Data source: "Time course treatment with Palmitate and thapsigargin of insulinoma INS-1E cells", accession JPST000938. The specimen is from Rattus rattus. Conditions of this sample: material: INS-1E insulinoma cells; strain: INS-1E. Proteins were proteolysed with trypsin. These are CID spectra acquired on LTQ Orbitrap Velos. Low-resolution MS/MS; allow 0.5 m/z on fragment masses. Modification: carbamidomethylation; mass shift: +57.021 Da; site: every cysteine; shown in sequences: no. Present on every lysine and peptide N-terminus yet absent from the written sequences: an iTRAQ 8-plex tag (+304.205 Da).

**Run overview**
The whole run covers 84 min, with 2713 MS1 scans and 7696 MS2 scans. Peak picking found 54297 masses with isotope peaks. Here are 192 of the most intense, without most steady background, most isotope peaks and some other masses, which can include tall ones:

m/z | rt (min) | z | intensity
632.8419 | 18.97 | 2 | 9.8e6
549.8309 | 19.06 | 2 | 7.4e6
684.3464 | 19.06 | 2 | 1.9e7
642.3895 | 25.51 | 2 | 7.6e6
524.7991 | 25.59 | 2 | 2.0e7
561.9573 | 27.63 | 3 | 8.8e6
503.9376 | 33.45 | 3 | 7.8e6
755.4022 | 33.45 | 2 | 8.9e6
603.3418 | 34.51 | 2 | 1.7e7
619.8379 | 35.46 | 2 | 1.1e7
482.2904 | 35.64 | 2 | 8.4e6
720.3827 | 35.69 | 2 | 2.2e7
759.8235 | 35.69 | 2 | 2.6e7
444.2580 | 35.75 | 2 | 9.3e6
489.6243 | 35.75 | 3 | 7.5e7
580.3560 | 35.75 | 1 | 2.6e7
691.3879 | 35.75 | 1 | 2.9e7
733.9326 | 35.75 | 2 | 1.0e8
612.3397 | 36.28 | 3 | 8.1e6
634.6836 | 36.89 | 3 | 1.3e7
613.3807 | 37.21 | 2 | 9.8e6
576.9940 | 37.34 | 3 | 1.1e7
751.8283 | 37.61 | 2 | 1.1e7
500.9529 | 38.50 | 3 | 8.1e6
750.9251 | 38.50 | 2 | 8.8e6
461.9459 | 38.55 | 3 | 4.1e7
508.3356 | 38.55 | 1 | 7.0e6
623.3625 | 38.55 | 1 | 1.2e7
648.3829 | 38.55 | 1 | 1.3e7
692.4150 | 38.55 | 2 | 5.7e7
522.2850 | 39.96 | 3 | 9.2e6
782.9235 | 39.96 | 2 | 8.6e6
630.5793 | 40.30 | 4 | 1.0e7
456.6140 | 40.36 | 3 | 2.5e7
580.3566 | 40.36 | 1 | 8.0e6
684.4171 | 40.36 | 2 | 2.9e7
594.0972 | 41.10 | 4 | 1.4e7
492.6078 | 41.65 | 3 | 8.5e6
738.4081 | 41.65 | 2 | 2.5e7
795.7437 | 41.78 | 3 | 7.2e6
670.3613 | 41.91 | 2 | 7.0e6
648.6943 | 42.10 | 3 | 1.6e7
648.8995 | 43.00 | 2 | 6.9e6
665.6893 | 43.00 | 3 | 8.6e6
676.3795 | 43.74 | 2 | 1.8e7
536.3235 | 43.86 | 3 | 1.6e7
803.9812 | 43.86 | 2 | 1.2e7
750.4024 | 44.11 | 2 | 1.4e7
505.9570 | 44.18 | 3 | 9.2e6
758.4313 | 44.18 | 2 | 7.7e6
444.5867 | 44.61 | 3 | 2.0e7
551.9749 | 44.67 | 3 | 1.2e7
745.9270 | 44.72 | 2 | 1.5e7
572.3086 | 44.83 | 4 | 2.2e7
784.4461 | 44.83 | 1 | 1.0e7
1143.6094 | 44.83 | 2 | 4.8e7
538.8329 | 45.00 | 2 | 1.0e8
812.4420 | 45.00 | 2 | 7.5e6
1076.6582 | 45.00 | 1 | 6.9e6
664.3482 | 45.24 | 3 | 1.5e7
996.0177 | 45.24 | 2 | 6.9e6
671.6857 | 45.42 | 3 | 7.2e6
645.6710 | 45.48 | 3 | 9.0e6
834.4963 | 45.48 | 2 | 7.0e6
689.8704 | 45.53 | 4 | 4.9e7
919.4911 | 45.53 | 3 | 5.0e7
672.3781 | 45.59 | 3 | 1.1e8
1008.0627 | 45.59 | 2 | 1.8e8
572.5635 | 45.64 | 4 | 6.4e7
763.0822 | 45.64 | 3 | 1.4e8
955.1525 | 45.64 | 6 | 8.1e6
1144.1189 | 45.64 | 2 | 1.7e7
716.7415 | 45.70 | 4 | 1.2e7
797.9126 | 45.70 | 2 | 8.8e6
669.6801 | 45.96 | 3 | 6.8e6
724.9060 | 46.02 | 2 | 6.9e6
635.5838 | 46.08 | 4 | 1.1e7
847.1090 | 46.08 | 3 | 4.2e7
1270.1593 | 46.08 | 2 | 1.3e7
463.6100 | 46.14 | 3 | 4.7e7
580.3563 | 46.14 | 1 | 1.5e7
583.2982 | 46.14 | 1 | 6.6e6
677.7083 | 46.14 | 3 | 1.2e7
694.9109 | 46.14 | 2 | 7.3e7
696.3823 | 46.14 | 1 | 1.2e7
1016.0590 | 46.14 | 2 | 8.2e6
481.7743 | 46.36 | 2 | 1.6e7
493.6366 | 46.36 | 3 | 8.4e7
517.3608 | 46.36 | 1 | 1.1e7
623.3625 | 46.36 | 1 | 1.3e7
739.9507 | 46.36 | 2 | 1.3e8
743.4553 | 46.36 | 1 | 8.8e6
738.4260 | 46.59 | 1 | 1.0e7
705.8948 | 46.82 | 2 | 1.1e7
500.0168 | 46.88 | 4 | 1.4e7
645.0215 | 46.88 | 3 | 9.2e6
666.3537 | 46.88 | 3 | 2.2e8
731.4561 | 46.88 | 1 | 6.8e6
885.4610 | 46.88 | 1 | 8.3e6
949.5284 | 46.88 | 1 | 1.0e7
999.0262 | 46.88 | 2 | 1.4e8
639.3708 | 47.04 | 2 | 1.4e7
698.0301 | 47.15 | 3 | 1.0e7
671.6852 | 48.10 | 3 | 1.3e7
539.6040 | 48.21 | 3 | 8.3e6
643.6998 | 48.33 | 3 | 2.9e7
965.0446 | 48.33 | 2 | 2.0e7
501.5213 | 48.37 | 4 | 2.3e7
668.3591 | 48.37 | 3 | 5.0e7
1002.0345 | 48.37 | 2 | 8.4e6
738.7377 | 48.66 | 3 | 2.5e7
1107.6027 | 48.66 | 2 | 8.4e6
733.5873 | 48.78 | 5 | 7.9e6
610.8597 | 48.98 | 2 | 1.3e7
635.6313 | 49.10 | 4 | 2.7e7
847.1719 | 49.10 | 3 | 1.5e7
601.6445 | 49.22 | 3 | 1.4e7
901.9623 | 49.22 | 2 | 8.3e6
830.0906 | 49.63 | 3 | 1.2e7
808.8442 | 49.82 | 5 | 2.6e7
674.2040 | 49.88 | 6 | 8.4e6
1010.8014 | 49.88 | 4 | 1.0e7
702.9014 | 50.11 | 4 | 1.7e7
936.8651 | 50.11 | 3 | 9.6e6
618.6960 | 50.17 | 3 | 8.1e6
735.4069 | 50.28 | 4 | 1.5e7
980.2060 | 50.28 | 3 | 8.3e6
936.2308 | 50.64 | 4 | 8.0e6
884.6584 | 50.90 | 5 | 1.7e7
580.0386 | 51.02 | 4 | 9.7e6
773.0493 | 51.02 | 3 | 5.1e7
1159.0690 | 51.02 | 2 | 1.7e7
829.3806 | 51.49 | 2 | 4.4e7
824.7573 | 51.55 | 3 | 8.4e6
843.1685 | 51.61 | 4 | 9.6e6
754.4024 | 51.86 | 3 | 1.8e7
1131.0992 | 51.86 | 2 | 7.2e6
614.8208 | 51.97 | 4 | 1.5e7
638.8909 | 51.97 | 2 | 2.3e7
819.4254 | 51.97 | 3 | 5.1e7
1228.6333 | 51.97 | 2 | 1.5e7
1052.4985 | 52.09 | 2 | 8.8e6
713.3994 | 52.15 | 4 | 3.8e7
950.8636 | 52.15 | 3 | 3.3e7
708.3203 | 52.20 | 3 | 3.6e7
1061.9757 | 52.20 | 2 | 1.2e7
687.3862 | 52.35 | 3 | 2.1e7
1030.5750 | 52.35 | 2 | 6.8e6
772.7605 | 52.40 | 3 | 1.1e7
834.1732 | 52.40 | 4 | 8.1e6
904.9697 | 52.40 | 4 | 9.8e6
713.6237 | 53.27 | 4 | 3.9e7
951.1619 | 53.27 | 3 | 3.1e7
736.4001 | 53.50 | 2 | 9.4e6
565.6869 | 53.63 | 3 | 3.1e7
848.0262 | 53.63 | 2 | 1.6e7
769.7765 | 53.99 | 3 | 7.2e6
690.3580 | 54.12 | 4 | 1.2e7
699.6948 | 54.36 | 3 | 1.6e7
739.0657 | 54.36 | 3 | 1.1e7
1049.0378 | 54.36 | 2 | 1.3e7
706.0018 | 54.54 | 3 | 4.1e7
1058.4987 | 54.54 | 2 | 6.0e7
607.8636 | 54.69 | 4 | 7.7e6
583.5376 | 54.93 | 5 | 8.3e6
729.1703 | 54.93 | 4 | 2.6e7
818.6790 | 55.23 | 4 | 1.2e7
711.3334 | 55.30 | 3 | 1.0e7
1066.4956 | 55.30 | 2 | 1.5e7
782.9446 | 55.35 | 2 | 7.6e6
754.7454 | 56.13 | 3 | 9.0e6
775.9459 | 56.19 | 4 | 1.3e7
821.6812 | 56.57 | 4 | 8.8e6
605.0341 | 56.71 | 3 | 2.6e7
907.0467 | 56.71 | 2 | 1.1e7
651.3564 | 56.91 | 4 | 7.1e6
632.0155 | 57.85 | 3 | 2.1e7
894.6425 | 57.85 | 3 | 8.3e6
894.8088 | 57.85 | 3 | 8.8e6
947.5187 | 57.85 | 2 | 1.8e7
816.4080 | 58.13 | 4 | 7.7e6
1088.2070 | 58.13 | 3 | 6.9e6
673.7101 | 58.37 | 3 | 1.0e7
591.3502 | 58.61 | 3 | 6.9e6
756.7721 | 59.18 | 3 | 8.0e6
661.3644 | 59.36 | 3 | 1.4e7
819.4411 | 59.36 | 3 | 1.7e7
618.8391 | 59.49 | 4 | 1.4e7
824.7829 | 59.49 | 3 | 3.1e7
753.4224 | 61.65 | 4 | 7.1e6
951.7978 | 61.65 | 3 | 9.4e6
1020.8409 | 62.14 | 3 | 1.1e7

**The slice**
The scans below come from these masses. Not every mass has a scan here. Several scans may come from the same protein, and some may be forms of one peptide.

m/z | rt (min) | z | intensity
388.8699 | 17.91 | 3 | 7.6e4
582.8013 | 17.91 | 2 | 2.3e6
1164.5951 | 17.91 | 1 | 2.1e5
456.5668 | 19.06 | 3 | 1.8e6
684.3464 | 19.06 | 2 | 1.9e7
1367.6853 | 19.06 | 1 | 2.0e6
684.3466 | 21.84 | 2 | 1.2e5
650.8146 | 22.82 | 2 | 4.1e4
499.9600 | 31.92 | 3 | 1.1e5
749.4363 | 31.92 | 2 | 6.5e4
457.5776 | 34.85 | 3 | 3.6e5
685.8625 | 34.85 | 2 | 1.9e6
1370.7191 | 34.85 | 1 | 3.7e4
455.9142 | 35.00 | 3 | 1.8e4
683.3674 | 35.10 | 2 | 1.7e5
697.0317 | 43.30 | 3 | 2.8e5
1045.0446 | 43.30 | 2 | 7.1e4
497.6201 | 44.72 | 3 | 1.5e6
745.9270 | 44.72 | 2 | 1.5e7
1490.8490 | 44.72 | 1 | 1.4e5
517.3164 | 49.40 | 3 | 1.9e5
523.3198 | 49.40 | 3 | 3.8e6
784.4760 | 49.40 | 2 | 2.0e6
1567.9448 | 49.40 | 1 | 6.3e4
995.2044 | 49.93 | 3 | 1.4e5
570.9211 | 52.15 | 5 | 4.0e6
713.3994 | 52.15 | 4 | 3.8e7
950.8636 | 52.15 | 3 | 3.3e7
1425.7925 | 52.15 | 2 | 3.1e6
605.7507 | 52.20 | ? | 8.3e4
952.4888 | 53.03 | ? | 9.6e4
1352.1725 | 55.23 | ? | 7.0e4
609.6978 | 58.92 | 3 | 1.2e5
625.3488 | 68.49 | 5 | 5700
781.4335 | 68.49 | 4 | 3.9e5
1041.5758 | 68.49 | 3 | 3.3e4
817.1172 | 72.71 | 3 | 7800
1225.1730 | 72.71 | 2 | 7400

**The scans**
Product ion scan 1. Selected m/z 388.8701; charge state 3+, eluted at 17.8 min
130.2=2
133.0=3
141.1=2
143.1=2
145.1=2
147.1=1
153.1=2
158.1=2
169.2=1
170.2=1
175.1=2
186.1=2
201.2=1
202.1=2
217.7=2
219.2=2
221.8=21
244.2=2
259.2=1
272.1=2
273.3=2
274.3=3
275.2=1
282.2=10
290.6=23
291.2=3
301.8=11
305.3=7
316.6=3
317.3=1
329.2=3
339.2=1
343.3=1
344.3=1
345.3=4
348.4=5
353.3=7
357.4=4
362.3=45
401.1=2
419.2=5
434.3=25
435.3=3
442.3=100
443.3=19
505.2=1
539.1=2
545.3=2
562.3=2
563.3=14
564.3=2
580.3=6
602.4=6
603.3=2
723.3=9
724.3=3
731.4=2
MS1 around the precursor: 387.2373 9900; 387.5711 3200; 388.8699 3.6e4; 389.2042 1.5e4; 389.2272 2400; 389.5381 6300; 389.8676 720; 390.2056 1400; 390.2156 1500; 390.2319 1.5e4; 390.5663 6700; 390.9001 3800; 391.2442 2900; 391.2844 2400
Fragment assignments: 175.1 = y1 +R; 274.3 = y2 +V; 345.3 = y3 +A; 442.3 = y4 +P; 221.8 = y4^2+; 602.4 = y5 +C; 301.8 = y5^2+; 434.3 = b1 +E; 563.3 = b2 +E; 282.2 = b2^2+; 723.3 = b3 +C; 362.3 = b3^2+; 158.1 = y1-17; 435.3 = b1 M+1; 443.3 = y4 M+1; 564.3 = b2 M+1; 603.3 = y5 M+1; 724.3 = b3 M+1
Possible peptides:
1) EECPAVR (99%)
From: Protein disulfide-isomerase (P4hb, P04785, Rattus norvegicus)

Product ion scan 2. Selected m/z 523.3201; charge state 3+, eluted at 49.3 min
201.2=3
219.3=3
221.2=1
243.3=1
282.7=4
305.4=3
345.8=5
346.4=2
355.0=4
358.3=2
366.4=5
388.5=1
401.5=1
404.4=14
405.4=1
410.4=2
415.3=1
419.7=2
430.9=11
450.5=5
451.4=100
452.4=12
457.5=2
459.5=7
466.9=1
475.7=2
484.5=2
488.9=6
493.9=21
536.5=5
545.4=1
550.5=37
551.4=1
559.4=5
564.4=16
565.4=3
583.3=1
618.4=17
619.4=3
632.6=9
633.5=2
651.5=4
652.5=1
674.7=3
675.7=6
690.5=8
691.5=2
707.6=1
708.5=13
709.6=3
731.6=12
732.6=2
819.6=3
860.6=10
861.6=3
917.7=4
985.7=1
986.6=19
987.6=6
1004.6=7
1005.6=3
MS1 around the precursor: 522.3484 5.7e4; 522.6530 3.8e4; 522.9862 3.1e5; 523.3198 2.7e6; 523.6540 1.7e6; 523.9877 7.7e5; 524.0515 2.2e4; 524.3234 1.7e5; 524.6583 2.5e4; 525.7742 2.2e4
Fragment assignments: 451.4 = y1 +K; 564.4 = y2 +L; 651.5 = y3 +S; 708.5 = y4 +G; 355.0 = y4^2+; 404.4 = b1 +V; 618.4 = b3 +VD; 731.6 = b4 +L; 366.4 = b4^2+; 860.6 = b5 +E; 430.9 = b5^2+; 917.7 = b6 +G; 459.5 = b6^2+; 1004.6 = b7 +S; 559.4 = b8^2+ +L; 690.5 = y4-18; 345.8 = y4-18^2+; 819.6 = y5-18; 450.5 = b6-18^2+; 986.6 = b7-18; 493.9 = b7-18^2+; 550.5 = b8-18^2+; 405.4 = b1 M+1; 452.4 = y1 M+1; 565.4 = y2 M+1; 619.4 = b3 M+1; 652.5 = y3 M+1; 709.6 = y4 M+1; 732.6 = b4 M+1; 861.6 = b5 M+1; 987.6 = b7-18 M+1; 1005.6 = b7 M+1
Possible peptides:
1) VVDLEGSLK (99%)
From: Leucine rich repeat containing 47 (Lrrc47, F1LT49, Rattus norvegicus)

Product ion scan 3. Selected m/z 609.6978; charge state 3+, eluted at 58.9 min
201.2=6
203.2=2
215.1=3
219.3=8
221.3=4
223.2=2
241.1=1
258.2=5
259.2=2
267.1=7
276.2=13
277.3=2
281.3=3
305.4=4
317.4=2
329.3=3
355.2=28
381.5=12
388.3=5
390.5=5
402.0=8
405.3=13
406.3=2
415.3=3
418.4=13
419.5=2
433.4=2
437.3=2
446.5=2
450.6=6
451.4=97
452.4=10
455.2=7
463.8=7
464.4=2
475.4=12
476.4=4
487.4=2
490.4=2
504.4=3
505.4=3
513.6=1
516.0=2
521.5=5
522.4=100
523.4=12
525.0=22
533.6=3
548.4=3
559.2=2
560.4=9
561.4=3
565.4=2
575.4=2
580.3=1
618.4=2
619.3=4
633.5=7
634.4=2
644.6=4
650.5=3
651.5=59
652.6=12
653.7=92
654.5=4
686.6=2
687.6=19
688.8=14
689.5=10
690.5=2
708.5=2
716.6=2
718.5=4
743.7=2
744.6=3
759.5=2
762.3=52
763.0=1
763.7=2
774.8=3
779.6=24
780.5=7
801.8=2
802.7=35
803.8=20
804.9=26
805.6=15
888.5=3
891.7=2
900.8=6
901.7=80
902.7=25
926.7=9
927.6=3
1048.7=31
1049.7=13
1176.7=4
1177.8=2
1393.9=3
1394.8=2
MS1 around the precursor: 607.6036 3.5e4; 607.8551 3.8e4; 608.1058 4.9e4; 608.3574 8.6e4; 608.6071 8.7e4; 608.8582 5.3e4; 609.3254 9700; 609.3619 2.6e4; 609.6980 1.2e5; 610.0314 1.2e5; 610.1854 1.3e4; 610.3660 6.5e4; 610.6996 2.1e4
Fragment assignments: 451.4 = y1 +K; 522.4 = y2 +A; 651.5 = y3 +E; 779.6 = y4 +Q; 926.7 = y5 +F; 463.8 = y5^2+; 418.4 = b1 +L; 475.4 = b2 +G; 687.6 = b4 +IV; 802.7 = b5 +D; 402.0 = b5^2+; 901.7 = b6 +V; 1048.7 = b7 +F; 525.0 = b7^2+; 1176.7 = b8 +Q; 653.7 = b9^2+ +E; 688.8 = b10^2+ +A; 633.5 = y3-18; 644.6 = b9-18^2+; 419.5 = b1 M+1; 452.4 = y1 M+1; 476.4 = b2 M+1; 523.4 = y2 M+1; 634.4 = y3-18 M+1; 652.6 = y3 M+1; 780.5 = y4 M+1; 803.8 = b5 M+1; 902.7 = b6 M+1; 927.6 = y5 M+1; 1049.7 = b7 M+1; 1177.8 = b8 M+1
Possible peptides:
1) LGIVDVFQEAK (99%)
From: Serpin family B member 9 (Serpinb9, A0A8I6A0T8, Rattus norvegicus)

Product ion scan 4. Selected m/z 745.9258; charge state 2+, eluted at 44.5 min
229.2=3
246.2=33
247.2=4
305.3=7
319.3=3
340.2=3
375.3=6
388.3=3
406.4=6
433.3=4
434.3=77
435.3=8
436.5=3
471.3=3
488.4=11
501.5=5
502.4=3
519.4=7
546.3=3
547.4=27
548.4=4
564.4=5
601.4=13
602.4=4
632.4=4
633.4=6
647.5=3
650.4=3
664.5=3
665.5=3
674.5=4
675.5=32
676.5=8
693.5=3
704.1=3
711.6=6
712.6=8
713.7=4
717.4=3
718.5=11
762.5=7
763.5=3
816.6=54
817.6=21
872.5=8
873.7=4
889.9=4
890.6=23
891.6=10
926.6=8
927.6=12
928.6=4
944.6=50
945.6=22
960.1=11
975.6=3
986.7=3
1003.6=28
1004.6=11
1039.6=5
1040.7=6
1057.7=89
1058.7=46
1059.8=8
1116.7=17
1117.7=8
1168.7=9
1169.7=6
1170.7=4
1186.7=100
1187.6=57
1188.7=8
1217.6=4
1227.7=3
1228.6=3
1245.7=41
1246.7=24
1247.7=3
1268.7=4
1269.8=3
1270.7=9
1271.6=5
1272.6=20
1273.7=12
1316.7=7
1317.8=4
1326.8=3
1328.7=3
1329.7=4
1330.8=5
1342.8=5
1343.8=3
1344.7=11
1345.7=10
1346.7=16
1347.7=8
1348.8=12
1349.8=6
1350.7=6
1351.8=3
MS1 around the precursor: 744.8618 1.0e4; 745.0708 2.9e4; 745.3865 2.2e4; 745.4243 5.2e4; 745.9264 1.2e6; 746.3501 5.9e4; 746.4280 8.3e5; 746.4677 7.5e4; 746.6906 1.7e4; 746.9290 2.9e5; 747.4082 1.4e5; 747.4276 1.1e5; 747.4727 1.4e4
Fragment assignments: 246.2 = y2 +AR; 375.3 = y3 +E; 488.4 = y4 +L; 601.4 = y5 +I; 816.6 = y7 +SQ; 944.6 = y8 +Q; 1057.7 = y9 +L; 434.3 = b1 +E; 547.4 = b2 +L; 675.5 = b3 +Q; 762.5 = b4 +S; 890.6 = b5 +Q; 1003.6 = b6 +I; 1116.7 = b7 +L; 1245.7 = b8 +E; 1316.7 = b9 +A; 229.2 = y2-17; 926.6 = y8-18; 927.6 = y8-17; 1039.6 = y9-18; 1040.7 = y9-17; 872.5 = b5-18; 986.7 = b6-17; 1227.7 = b8-18; 406.4 = a1; 519.4 = a2; 647.5 = a3; 975.6 = a6; 435.3 = b1 M+1; 548.4 = b2 M+1; 602.4 = y5 M+1; 676.5 = b3 M+1; 763.5 = b4 M+1; 817.6 = y7 M+1; 873.7 = b5-18 M+1; 891.6 = b5 M+1; 928.6 = y8-17 M+1; 945.6 = y8 M+1; 1004.6 = b6 M+1; 1058.7 = y9 M+1; 1117.7 = b7 M+1; 1246.7 = b8 M+1; 1317.8 = b9 M+1
Possible peptides:
1) ELQSQILEAR (99%)
From: Dolichol-phosphate mannosyltransferase subunit 3 (Dpm3, D3ZIJ5, Rattus norvegicus)

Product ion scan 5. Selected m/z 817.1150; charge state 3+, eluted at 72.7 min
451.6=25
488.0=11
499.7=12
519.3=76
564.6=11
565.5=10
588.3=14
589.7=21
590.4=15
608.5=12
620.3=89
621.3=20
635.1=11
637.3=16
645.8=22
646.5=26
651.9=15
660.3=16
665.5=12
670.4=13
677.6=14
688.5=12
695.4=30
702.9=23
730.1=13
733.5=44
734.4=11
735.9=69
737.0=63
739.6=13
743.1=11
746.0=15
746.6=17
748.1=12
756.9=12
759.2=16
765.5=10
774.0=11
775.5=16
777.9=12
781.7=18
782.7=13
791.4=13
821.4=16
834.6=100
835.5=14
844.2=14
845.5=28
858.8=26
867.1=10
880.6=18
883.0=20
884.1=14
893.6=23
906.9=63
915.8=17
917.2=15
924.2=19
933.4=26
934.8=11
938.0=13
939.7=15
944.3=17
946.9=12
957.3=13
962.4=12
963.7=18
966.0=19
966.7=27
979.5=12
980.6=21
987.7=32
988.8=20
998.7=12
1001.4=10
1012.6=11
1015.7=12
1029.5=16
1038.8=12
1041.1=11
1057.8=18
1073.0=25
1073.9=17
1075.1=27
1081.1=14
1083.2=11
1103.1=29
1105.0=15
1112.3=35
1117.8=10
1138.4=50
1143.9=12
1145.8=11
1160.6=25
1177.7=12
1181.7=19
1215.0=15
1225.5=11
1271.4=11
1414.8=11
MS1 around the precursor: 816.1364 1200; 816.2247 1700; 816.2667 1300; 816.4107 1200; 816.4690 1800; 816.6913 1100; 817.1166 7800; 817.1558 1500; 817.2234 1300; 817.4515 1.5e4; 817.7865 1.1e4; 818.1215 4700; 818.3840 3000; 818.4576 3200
Fragment assignments: 645.8 = y10^2+; 759.2 = y12^2+ +EP; 620.3 = b3 +VTD; 733.5 = b4 +I; 834.6 = b5 +T; 933.4 = b6 +V; 987.7 = b15^2+; 1138.4 = b17^2+ +WD; 621.3 = b3 M+1; 734.4 = b4 M+1; 835.5 = b5 M+1
Possible peptides:
1) VTDITVEPIVNDIFLWDR (90%)
From: von Willebrand factor D and EGF domains (Vwde, D4AEB5, Rattus norvegicus)

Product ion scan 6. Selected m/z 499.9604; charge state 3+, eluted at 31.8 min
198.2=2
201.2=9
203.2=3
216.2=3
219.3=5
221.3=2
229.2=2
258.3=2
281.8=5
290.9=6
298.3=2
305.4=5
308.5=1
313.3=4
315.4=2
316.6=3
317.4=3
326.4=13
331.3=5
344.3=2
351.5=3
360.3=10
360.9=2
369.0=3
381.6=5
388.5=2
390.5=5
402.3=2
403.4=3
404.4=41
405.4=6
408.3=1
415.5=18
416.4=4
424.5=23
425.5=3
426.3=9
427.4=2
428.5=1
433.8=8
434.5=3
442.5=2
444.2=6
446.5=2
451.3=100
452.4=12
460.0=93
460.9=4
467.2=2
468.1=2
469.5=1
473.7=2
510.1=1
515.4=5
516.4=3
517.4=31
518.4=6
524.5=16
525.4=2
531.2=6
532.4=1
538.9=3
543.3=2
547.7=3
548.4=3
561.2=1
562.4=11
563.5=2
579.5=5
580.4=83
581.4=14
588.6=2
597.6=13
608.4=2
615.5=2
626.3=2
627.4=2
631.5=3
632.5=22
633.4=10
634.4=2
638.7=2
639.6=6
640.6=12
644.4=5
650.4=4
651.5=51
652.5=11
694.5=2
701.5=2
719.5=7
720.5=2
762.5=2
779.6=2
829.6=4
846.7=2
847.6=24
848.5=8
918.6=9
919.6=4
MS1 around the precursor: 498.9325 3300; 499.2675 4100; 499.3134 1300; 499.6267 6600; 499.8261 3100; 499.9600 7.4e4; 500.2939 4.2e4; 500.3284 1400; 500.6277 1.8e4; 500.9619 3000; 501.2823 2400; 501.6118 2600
Fragment assignments: 451.3 = y1 +K; 580.4 = y2 +E; 651.5 = y3 +A; 326.4 = y3^2+; 433.8 = y5^2+ +SQ; 404.4 = b1 +V; 517.4 = b2 +I; 632.5 = b3 +D; 719.5 = b4 +S; 360.3 = b4^2+; 847.6 = b5 +Q; 424.5 = b5^2+; 918.6 = b6 +A; 460.0 = b6^2+; 524.5 = b7^2+ +E; 562.4 = y2-18; 829.6 = b5-18; 415.5 = b5-18^2+; 405.4 = b1 M+1; 452.4 = y1 M+1; 518.4 = b2 M+1; 563.5 = y2-18 M+1; 581.4 = y2 M+1; 652.5 = y3 M+1; 720.5 = b4 M+1; 848.5 = b5 M+1; 919.6 = b6 M+1
Possible peptides:
1) VIDSQAEK (99%)
From: TNF receptor-associated factor (Traf3, A0A0G2K7X2, Rattus norvegicus)

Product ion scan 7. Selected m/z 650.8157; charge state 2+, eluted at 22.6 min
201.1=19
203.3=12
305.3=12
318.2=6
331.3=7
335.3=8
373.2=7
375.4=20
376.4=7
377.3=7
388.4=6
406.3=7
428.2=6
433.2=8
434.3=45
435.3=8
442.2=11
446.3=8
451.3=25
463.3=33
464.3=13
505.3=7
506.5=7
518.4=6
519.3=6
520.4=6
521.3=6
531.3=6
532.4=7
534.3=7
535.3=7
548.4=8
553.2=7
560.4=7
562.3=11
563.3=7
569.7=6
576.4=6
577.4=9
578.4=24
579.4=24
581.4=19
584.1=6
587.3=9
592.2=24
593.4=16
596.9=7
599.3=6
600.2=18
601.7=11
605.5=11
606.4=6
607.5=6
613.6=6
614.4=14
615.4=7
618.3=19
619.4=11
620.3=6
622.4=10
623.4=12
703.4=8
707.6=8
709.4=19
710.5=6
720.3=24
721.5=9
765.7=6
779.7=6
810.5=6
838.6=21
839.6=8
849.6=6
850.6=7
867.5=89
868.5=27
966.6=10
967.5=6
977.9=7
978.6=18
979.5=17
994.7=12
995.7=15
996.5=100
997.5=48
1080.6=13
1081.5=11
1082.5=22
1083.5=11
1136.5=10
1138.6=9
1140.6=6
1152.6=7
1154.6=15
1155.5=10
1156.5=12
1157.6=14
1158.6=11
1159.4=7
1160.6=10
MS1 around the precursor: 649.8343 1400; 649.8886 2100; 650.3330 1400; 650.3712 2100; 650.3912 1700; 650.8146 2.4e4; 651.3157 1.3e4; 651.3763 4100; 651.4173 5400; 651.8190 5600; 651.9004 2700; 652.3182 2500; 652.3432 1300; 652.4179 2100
Fragment assignments: 335.3 = y2 +CR; 463.3 = y3 +Q; 592.2 = y4 +E; 720.3 = y5 +Q; 867.5 = y6 +F; 434.3 = b1 +E; 581.4 = b2 +F; 709.4 = b3 +Q; 838.6 = b4 +E; 966.6 = b5 +Q; 318.2 = y2-17; 406.3 = a1; 810.5 = a4; 435.3 = b1 M+1; 464.3 = y3 M+1; 710.5 = b3 M+1; 839.6 = b4 M+1; 868.5 = y6 M+1; 967.5 = b5 M+1
Possible peptides:
1) EFQEQCR (95%)
From: Chromatin assembly factor 1 subunit A (Chaf1a, A0ABK0LHP5, Rattus norvegicus)

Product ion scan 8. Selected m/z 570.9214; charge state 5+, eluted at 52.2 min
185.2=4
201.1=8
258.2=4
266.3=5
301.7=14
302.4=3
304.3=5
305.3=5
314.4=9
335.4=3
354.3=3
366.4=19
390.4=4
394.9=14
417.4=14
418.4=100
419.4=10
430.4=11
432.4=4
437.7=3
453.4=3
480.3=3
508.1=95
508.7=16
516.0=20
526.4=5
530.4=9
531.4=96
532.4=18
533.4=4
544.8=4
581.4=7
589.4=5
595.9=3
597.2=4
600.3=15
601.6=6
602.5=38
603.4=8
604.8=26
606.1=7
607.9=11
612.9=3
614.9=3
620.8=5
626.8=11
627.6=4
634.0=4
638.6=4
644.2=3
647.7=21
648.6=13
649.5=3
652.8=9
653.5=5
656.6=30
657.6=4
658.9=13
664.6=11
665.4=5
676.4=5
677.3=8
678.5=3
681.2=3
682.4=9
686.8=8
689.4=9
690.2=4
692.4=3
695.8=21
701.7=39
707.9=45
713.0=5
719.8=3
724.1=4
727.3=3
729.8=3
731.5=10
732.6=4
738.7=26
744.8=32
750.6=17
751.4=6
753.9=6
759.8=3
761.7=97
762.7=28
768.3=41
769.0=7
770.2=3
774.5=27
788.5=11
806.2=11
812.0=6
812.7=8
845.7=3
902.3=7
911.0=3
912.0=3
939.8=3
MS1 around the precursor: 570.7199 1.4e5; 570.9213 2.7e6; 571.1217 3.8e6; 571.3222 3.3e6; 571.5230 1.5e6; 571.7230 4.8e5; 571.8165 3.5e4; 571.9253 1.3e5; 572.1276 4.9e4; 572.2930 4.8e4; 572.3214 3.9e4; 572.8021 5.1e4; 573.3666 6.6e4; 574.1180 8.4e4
Fragment assignments: 304.3 = y2 +ER; 417.4 = y3 +L; 761.7 = y10^2+; 508.1 = y10^3+; 607.9 = y13^3+ +PTT; 707.9 = y17^3+; 750.6 = y18^3+ +E; 774.5 = y19^3+ +A; 418.4 = b1 +I; 531.4 = b2 +I; 602.5 = b3 +A; 731.5 = b4 +E; 788.5 = b5 +G; 656.6 = b11-18^2+; 390.4 = a1; 419.4 = b1 M+1; 532.4 = b2 M+1; 603.4 = b3 M+1; 732.6 = b4 M+1
Possible peptides:
1) IIAEGANGPTTPEADKIFLER (99%)
From: Glutamate dehydrogenase 1, mitochondrial (Glud1, P10860, Rattus norvegicus)

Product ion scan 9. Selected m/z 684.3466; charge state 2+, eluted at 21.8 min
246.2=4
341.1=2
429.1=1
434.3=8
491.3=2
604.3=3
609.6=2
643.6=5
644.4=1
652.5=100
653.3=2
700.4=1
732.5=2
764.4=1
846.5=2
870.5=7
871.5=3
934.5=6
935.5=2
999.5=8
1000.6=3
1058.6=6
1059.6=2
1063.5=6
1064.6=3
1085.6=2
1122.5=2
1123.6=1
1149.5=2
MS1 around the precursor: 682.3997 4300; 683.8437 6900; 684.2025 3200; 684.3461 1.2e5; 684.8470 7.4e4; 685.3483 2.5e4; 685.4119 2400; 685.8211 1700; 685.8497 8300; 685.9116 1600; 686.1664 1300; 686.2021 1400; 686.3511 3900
Fragment assignments: 246.2 = y2 +AR; 934.5 = y8; 434.3 = b1 +E; 491.3 = b2 +G; 604.3 = b3 +L; 732.5 = b4 +Q; 846.5 = b5 +N; 1122.5 = b7 +M[Oxidation]E; 935.5 = y8 M+1; 1123.6 = b7 M+1
Possible peptides:
1) EGLQNM[Oxidation]EAR (90%)
From: Stress-induced-phosphoprotein 1 (Stip1, O35814, Rattus norvegicus)

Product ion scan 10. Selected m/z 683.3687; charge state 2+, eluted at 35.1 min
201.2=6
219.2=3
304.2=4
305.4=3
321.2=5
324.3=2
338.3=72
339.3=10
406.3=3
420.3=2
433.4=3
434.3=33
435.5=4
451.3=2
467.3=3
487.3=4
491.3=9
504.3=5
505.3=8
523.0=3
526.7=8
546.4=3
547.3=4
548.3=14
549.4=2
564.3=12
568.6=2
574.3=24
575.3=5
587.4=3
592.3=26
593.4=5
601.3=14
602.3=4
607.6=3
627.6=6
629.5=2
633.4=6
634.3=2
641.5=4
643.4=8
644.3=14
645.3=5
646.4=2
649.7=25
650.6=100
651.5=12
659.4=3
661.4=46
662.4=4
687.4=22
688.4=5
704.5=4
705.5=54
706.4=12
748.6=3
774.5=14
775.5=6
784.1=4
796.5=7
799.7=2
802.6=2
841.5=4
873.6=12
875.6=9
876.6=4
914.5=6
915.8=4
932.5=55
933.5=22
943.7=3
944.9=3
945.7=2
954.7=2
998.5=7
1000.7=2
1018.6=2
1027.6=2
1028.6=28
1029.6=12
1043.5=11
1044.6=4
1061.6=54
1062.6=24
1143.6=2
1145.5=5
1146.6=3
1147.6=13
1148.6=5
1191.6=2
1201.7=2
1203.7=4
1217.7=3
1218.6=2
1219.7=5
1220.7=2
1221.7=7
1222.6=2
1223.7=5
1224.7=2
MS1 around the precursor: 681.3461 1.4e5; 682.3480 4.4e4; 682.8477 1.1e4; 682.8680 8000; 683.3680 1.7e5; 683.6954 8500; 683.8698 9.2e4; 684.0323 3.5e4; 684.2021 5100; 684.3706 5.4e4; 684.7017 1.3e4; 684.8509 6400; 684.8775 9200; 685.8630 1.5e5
Fragment assignments: 338.3 = y2 +YR; 467.3 = y3 +E; 661.4 = y5 +PP; 774.5 = y6 +I; 875.6 = y7 +T; 932.5 = y8 +G; 434.3 = b1 +E; 491.3 = b2 +G; 592.3 = b3 +T; 705.5 = b4 +I; 802.6 = b5 +P; 1028.6 = b7 +PE; 1191.6 = b8 +Y; 321.2 = y2-17; 546.4 = y4-18; 547.3 = y4-17; 643.4 = y5-18; 644.3 = y5-17; 914.5 = y8-18; 574.3 = b3-18; 687.4 = b4-18; 406.3 = a1; 564.3 = y4 or a3; 435.5 = b1 M+1; 575.3 = b3-18 M+1; 593.4 = b3 M+1; 645.3 = y5-17 M+1; 662.4 = y5 M+1; 688.4 = b4-18 M+1; 706.4 = b4 M+1; 775.5 = y6 M+1; 876.6 = y7 M+1; 933.5 = y8 M+1; 1029.6 = b7 M+1
Possible peptides:
1) EGTIPPEYR (99%)
From: Calpastatin (Cast, P27321, Rattus norvegicus)

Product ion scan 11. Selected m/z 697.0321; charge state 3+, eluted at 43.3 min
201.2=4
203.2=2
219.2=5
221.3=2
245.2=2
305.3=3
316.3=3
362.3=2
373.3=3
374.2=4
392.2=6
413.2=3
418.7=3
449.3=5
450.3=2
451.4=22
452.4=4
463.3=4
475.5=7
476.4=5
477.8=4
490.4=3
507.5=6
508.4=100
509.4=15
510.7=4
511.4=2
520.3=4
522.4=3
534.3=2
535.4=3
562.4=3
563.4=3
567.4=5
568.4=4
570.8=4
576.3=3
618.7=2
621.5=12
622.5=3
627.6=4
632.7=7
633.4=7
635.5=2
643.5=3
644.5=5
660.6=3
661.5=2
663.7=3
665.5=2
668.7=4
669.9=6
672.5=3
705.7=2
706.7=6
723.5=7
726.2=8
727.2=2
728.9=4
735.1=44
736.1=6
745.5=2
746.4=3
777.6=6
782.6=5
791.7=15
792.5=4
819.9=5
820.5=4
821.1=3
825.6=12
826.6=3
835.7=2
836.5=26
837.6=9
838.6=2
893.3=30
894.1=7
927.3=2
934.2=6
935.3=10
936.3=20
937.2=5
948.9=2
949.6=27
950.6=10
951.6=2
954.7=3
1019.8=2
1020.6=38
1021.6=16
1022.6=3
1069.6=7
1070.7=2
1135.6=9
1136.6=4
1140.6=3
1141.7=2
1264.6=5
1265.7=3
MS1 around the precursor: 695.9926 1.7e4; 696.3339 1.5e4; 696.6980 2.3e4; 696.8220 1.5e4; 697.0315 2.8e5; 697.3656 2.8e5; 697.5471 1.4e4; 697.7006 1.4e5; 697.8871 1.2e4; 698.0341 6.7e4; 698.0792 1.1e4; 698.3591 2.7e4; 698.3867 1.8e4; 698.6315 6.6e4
Fragment assignments: 451.4 = y1 +K; 508.4 = y2 +G; 621.5 = y3 +L; 825.6 = y5 +M[Oxidation]G; 1069.6 = y7 +DE; 1140.6 = y8 +A; 362.3 = b1 +G; 723.5 = b4 +NSC; 836.5 = b5 +I; 949.6 = b6 +L; 1020.6 = b7 +A; 1135.6 = b8 +D; 1264.6 = b9 +E; 735.1 = b11^2+ +M[Oxidation]G; 791.7 = b12^2+ +L; 490.4 = y2-18; 660.6 = y4-18; 726.2 = b11-18^2+; 452.4 = y1 M+1; 509.4 = y2 M+1; 622.5 = y3 M+1; 826.6 = y5 M+1; 837.6 = b5 M+1; 950.6 = b6 M+1; 1021.6 = b7 M+1; 1070.7 = y7 M+1; 1136.6 = b8 M+1; 1141.7 = y8 M+1; 1265.7 = b9 M+1
Possible peptides:
1) GNSCILADEM[Oxidation]GLGK (99%)
From: Chromodomain helicase DNA binding protein 1 (Predicted) (Chd1, A6KB55, Rattus norvegicus)

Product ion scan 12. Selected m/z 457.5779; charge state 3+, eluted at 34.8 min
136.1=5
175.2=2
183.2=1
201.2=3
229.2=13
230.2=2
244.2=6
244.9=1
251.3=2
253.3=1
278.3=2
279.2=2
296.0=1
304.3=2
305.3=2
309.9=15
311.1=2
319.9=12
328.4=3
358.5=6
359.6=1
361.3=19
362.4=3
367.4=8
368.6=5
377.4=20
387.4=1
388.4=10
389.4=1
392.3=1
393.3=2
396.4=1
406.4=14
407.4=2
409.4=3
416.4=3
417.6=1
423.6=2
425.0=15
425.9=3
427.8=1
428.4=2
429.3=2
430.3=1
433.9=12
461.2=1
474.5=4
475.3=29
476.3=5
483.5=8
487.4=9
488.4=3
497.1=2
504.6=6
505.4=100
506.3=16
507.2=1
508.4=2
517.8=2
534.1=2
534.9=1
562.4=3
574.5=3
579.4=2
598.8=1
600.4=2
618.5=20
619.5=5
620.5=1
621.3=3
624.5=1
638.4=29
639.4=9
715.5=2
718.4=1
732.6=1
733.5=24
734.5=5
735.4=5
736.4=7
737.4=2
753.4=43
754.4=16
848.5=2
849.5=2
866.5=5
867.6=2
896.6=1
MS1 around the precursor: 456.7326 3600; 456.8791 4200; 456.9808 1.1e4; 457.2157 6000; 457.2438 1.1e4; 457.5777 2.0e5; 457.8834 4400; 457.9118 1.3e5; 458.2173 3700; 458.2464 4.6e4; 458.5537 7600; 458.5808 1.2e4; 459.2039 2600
Fragment assignments: 361.3 = y3 +GER; 475.3 = y4 +N; 638.4 = y5 +Y; 319.9 = y5^2+; 753.4 = y6 +D; 377.4 = y6^2+; 866.5 = y7 +I; 433.9 = y7^2+; 483.5 = y8^2+ +V; 406.4 = b1 +T; 505.4 = b2 +V; 618.5 = b3 +I; 309.9 = b3^2+; 733.5 = b4 +D; 367.4 = b4^2+; 229.2 = y4-18^2+; 621.3 = y5-17; 735.4 = y6-18; 736.4 = y6-17; 848.5 = y7-18; 425.0 = y7-18^2+; 487.4 = b2-18; 136.1 = imm Y; 362.4 = y3 M+1; 407.4 = b1 M+1; 476.3 = y4 M+1; 488.4 = b2-18 M+1; 506.3 = b2 M+1; 619.5 = b3 M+1; 639.4 = y5 M+1; 734.5 = b4 M+1; 737.4 = y6-17 M+1; 754.4 = y6 M+1; 867.6 = y7 M+1
Possible peptides:
1) TVIDYNGER (99%)
From: Protein disulfide-isomerase (P4hb, P04785, Rattus norvegicus)

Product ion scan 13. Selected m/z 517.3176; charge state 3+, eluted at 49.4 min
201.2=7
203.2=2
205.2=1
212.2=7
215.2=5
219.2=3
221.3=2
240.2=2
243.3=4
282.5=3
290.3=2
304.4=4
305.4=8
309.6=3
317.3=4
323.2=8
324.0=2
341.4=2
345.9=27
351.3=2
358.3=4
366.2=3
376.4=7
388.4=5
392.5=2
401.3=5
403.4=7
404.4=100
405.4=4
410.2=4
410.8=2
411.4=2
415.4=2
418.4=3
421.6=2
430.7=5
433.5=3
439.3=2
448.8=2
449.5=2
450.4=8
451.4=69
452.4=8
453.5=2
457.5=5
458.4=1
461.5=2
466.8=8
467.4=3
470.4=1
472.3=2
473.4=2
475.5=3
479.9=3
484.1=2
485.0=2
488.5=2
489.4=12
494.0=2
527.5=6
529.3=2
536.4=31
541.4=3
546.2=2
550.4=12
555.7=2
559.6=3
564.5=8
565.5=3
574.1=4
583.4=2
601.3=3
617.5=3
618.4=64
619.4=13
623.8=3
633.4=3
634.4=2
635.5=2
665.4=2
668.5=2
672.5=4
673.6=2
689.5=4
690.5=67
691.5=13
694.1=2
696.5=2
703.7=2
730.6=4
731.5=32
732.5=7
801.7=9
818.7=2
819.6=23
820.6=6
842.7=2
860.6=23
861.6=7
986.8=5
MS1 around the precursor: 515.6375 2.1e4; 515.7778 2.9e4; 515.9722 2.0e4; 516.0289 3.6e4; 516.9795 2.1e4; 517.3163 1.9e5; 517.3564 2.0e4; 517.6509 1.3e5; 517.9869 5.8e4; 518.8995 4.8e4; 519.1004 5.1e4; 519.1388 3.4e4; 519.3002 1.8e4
Compared with scan 2, the neutral mass is about 18.01 Da lighter. The peaks in common include scan 2's b1, b3, b4, b5, y1 and y2. Moved by the same mass, divided by the ion's charge: scan 2's b8^2+ to 550.4, y3 to 633.4, y4 to 690.5, y4^2+ to 345.9.
Fragment assignments: 451.4 = y1 +K; 564.5 = y2 +L; 633.4 = y3 +S[Dehydrated]; 690.5 = y4 +G; 345.9 = y4^2+; 819.6 = y5 +E; 404.4 = b1 +V; 618.4 = b3 +VD; 731.5 = b4 +L; 860.6 = b5 +E; 550.4 = b8^2+ +GS[Dehydrated]L; 376.4 = a1; 475.5 = a2; 405.4 = b1 M+1; 452.4 = y1 M+1; 565.5 = y2 M+1; 619.4 = b3 M+1; 634.4 = y3 M+1; 691.5 = y4 M+1; 732.5 = b4 M+1; 820.6 = y5 M+1; 861.6 = b5 M+1
Possible peptides:
1) VVDLEGS[Dehydrated]LK (85%)
From: Leucine rich repeat containing 47 (Lrrc47, F1LT49, Rattus norvegicus)

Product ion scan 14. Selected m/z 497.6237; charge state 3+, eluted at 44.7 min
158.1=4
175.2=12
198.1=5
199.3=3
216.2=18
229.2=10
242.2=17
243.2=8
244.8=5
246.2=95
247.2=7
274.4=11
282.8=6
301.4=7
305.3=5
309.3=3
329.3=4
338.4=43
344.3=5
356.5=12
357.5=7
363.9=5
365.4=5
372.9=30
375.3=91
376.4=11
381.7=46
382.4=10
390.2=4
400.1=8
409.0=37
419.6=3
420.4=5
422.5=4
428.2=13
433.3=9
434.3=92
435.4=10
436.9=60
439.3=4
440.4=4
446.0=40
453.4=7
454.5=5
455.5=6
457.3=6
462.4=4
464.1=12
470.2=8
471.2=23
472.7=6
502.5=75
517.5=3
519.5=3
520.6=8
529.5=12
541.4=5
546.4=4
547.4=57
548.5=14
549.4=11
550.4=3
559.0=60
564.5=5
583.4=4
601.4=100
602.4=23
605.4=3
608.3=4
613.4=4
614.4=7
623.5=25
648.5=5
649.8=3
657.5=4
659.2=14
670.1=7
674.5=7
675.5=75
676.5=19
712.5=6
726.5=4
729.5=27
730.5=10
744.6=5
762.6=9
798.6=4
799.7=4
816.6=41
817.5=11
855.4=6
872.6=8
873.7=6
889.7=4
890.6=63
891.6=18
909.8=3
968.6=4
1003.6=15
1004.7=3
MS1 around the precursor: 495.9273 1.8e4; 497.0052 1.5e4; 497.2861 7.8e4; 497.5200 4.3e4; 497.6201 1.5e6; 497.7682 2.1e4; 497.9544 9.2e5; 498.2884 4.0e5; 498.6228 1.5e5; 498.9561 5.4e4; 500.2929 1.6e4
The same neutral mass as scan 4, in a different charge state and at about the same time. The peaks in common include that scan's b3, b4, b5, b6, y2, y3, y5 and y7.
Fragment assignments: 175.2 = y1 +R; 246.2 = y2 +A; 375.3 = y3 +E; 601.4 = y5 +IL; 301.4 = y5^2+; 729.5 = y6 +Q; 365.4 = y6^2+; 816.6 = y7 +S; 409.0 = y7^2+; 434.3 = b1 +E; 547.4 = b2 +L; 274.4 = b2^2+; 675.5 = b3 +Q; 762.6 = b4 +S; 890.6 = b5 +Q; 446.0 = b5^2+; 1003.6 = b6 +I; 502.5 = b6^2+; 559.0 = b7^2+ +L; 623.5 = b8^2+ +E; 659.2 = b9^2+ +A; 229.2 = y2-17; 356.5 = y6-18^2+; 657.5 = b3-18; 872.6 = b5-18; 436.9 = b5-18^2+; 519.5 = a2; 529.5 = y9^2+ or b2-18; 376.4 = y3 M+1; 435.4 = b1 M+1; 548.5 = b2 M+1; 602.4 = y5 M+1; 676.5 = b3 M+1; 730.5 = y6 M+1; 817.5 = y7 M+1; 891.6 = b5 M+1; 1004.7 = b6 M+1
Possible peptides:
1) ELQSQILEAR (90%)
From: Dolichol-phosphate mannosyltransferase subunit 3 (Dpm3, D3ZIJ5, Rattus norvegicus)

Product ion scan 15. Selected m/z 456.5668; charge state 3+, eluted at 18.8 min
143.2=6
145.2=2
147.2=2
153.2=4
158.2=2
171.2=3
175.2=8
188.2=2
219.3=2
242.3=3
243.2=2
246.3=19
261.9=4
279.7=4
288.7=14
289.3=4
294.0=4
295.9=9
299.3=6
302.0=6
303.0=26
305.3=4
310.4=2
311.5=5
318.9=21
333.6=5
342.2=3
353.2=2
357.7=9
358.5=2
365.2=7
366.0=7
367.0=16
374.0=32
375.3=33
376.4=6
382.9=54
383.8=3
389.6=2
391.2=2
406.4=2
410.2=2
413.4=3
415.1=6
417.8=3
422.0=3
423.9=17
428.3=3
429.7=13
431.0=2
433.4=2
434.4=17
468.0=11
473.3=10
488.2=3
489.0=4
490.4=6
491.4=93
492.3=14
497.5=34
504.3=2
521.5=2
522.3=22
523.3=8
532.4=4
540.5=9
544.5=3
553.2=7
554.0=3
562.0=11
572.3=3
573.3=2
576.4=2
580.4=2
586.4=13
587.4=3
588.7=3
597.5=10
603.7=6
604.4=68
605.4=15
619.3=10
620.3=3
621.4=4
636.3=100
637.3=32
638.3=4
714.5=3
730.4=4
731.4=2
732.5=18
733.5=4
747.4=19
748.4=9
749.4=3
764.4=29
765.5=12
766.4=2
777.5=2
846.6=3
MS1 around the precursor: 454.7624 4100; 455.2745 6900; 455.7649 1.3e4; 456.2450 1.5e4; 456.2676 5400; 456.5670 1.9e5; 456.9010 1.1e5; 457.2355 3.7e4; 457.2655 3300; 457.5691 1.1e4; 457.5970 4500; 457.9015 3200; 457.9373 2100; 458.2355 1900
The same neutral mass as scan 9, at another charge, but 3 min earlier. The peaks in common include scan 9's b1, b2, b3, b4, b5 and y2.
Fragment assignments: 175.2 = y1 +R; 246.3 = y2 +A; 375.3 = y3 +E; 522.3 = y4 +M[Oxidation]; 636.3 = y5 +N; 318.9 = y5^2+; 764.4 = y6 +Q; 382.9 = y6^2+; 468.0 = y8^2+ +GL; 434.4 = b1 +E; 491.4 = b2 +G; 604.4 = b3 +L; 732.5 = b4 +Q; 367.0 = b4^2+; 846.6 = b5 +N; 423.9 = b5^2+; 497.5 = b6^2+ +M[Oxidation]; 562.0 = b7^2+ +E; 597.5 = b8^2+ +A; 158.2 = y1-17; 619.3 = y5-17; 747.4 = y6-17; 473.3 = b2-18; 586.4 = b3-18; 576.4 = a3; 376.4 = y3 M+1; 492.3 = b2 M+1; 523.3 = y4 M+1; 587.4 = b3-18 M+1; 605.4 = b3 M+1; 620.3 = y5-17 M+1; 637.3 = y5 M+1; 733.5 = b4 M+1; 748.4 = y6-17 M+1; 765.5 = y6 M+1
Possible peptides:
1) EGLQNM[Oxidation]EAR (99%)
From: Stress-induced-phosphoprotein 1 (Stip1, O35814, Rattus norvegicus)

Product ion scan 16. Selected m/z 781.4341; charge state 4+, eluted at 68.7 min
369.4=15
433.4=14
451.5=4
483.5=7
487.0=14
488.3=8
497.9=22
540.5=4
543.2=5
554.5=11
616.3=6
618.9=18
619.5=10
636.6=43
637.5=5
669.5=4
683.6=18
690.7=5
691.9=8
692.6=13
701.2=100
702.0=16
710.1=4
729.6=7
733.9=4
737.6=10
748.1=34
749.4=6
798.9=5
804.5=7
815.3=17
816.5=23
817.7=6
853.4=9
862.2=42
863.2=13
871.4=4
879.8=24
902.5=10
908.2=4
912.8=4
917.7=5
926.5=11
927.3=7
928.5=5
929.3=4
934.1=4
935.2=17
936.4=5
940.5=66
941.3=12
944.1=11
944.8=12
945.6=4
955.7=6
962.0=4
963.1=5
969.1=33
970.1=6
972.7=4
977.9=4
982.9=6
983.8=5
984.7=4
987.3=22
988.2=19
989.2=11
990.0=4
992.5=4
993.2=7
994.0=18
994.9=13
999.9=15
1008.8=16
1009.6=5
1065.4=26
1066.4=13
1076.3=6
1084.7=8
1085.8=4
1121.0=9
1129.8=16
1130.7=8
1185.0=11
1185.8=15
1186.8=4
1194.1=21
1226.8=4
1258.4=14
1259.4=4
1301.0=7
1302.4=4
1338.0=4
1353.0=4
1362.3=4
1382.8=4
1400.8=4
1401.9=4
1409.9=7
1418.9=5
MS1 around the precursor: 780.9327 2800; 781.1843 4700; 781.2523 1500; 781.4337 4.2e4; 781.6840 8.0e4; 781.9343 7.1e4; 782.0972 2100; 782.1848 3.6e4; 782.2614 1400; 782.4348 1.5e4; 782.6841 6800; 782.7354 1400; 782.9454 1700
Fragment assignments: 488.3 = y4; 616.3 = y5 +Q; 729.6 = y6 +L; 816.5 = y7 +S; 972.7 = y8 +R; 487.0 = y8^2+; 636.6 = y11^2+ +AVE; 1400.8 = y12 +E; 701.2 = y12^2+; 815.3 = y14^2+ +LD; 879.8 = y15^2+ +E; 944.1 = y16^2+ +E; 1008.8 = y17^2+ +E; 1065.4 = y18^2+ +L; 1129.8 = y19^2+ +E; 1194.1 = y20^2+ +Q; 737.6 = b1 +K; 369.4 = b1^2+; 433.4 = b2^2+ +Q; 497.9 = b3^2+ +E; 554.5 = b4^2+ +L; 618.9 = b5^2+ +E; 683.6 = b6^2+ +E; 748.1 = b7^2+ +E; 862.2 = b9^2+ +LD; 926.5 = b10^2+ +E; 962.0 = b11^2+ +A; 817.7 = y7 M+1; 1401.9 = y12 M+1
Possible peptides:
1) KQELEEELDEAVERSLQSILR (99%)
From: Neuroendocrine convertase 2 (Pcsk2, P28841, Rattus norvegicus)

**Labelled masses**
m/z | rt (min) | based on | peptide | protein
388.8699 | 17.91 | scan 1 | EECPAVR | P4hb
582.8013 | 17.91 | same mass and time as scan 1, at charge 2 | EECPAVR | P4hb
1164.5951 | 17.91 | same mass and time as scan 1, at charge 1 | EECPAVR | P4hb
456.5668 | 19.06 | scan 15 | EGLQNM[Oxidation]EAR | Stip1
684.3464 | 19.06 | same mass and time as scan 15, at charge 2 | EGLQNM[Oxidation]EAR | Stip1
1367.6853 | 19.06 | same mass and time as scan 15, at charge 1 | EGLQNM[Oxidation]EAR | Stip1
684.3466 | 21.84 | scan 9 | EGLQNM[Oxidation]EAR | Stip1
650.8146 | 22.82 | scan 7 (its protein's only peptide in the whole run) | EFQEQCR | Chaf1a (rests on one peptide)
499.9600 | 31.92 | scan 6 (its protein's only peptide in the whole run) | VIDSQAEK | Traf3 (rests on one peptide)
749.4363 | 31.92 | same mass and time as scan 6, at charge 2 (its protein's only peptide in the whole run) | VIDSQAEK | Traf3 (rests on one peptide)
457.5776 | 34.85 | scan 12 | TVIDYNGER | P4hb
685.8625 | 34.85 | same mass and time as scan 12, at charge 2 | TVIDYNGER | P4hb
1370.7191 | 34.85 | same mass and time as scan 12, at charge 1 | TVIDYNGER | P4hb
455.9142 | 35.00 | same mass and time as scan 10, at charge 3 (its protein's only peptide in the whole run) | EGTIPPEYR | Cast (rests on one peptide)
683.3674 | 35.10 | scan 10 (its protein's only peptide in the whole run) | EGTIPPEYR | Cast (rests on one peptide)
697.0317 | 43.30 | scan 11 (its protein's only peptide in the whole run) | GNSCILADEM[Oxidation]GLGK | Chd1 (rests on one peptide)
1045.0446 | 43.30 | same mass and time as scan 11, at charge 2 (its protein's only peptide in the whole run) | GNSCILADEM[Oxidation]GLGK | Chd1 (rests on one peptide)
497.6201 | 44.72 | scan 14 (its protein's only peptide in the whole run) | ELQSQILEAR | Dpm3 (rests on one peptide)
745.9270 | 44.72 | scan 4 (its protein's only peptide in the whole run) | ELQSQILEAR | Dpm3 (rests on one peptide)
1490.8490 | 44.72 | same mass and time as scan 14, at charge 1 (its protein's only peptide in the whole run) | ELQSQILEAR | Dpm3 (rests on one peptide)
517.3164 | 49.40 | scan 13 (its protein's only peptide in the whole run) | VVDLEGS[Dehydrated]LK | Lrrc47 (rests on one peptide)
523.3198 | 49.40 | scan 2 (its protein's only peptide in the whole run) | VVDLEGSLK | Lrrc47 (rests on one peptide)
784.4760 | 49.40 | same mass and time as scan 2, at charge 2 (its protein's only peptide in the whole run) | VVDLEGSLK | Lrrc47 (rests on one peptide)
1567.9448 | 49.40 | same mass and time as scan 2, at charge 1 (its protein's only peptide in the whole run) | VVDLEGSLK | Lrrc47 (rests on one peptide)
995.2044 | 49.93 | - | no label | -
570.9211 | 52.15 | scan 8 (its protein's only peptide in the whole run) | IIAEGANGPTTPEADKIFLER | Glud1 (rests on one peptide)
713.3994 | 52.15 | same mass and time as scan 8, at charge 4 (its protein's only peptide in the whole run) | IIAEGANGPTTPEADKIFLER | Glud1 (rests on one peptide)
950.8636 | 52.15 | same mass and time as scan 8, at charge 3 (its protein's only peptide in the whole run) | IIAEGANGPTTPEADKIFLER | Glud1 (rests on one peptide)
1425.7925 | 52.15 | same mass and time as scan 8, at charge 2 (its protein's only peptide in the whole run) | IIAEGANGPTTPEADKIFLER | Glud1 (rests on one peptide)
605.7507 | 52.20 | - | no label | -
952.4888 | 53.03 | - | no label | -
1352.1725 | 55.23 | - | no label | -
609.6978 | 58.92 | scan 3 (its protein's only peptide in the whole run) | LGIVDVFQEAK | Serpinb9 (rests on one peptide)
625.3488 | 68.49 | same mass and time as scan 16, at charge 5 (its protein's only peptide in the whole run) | KQELEEELDEAVERSLQSILR | Pcsk2 (rests on one peptide)
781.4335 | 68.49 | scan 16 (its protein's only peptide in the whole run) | KQELEEELDEAVERSLQSILR | Pcsk2 (rests on one peptide)
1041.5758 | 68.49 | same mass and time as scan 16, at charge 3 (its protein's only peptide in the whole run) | KQELEEELDEAVERSLQSILR | Pcsk2 (rests on one peptide)
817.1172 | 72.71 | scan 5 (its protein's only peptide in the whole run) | VTDITVEPIVNDIFLWDR | Vwde (rests on one peptide)
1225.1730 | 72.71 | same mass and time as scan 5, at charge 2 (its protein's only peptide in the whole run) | VTDITVEPIVNDIFLWDR | Vwde (rests on one peptide)

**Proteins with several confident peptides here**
- Scans 1 and 12: 2 peptides of Protein disulfide-isomerase (P4hb, P04785, Rattus norvegicus). These scans cover residues 312-318 and 455-463 of its 509 residues.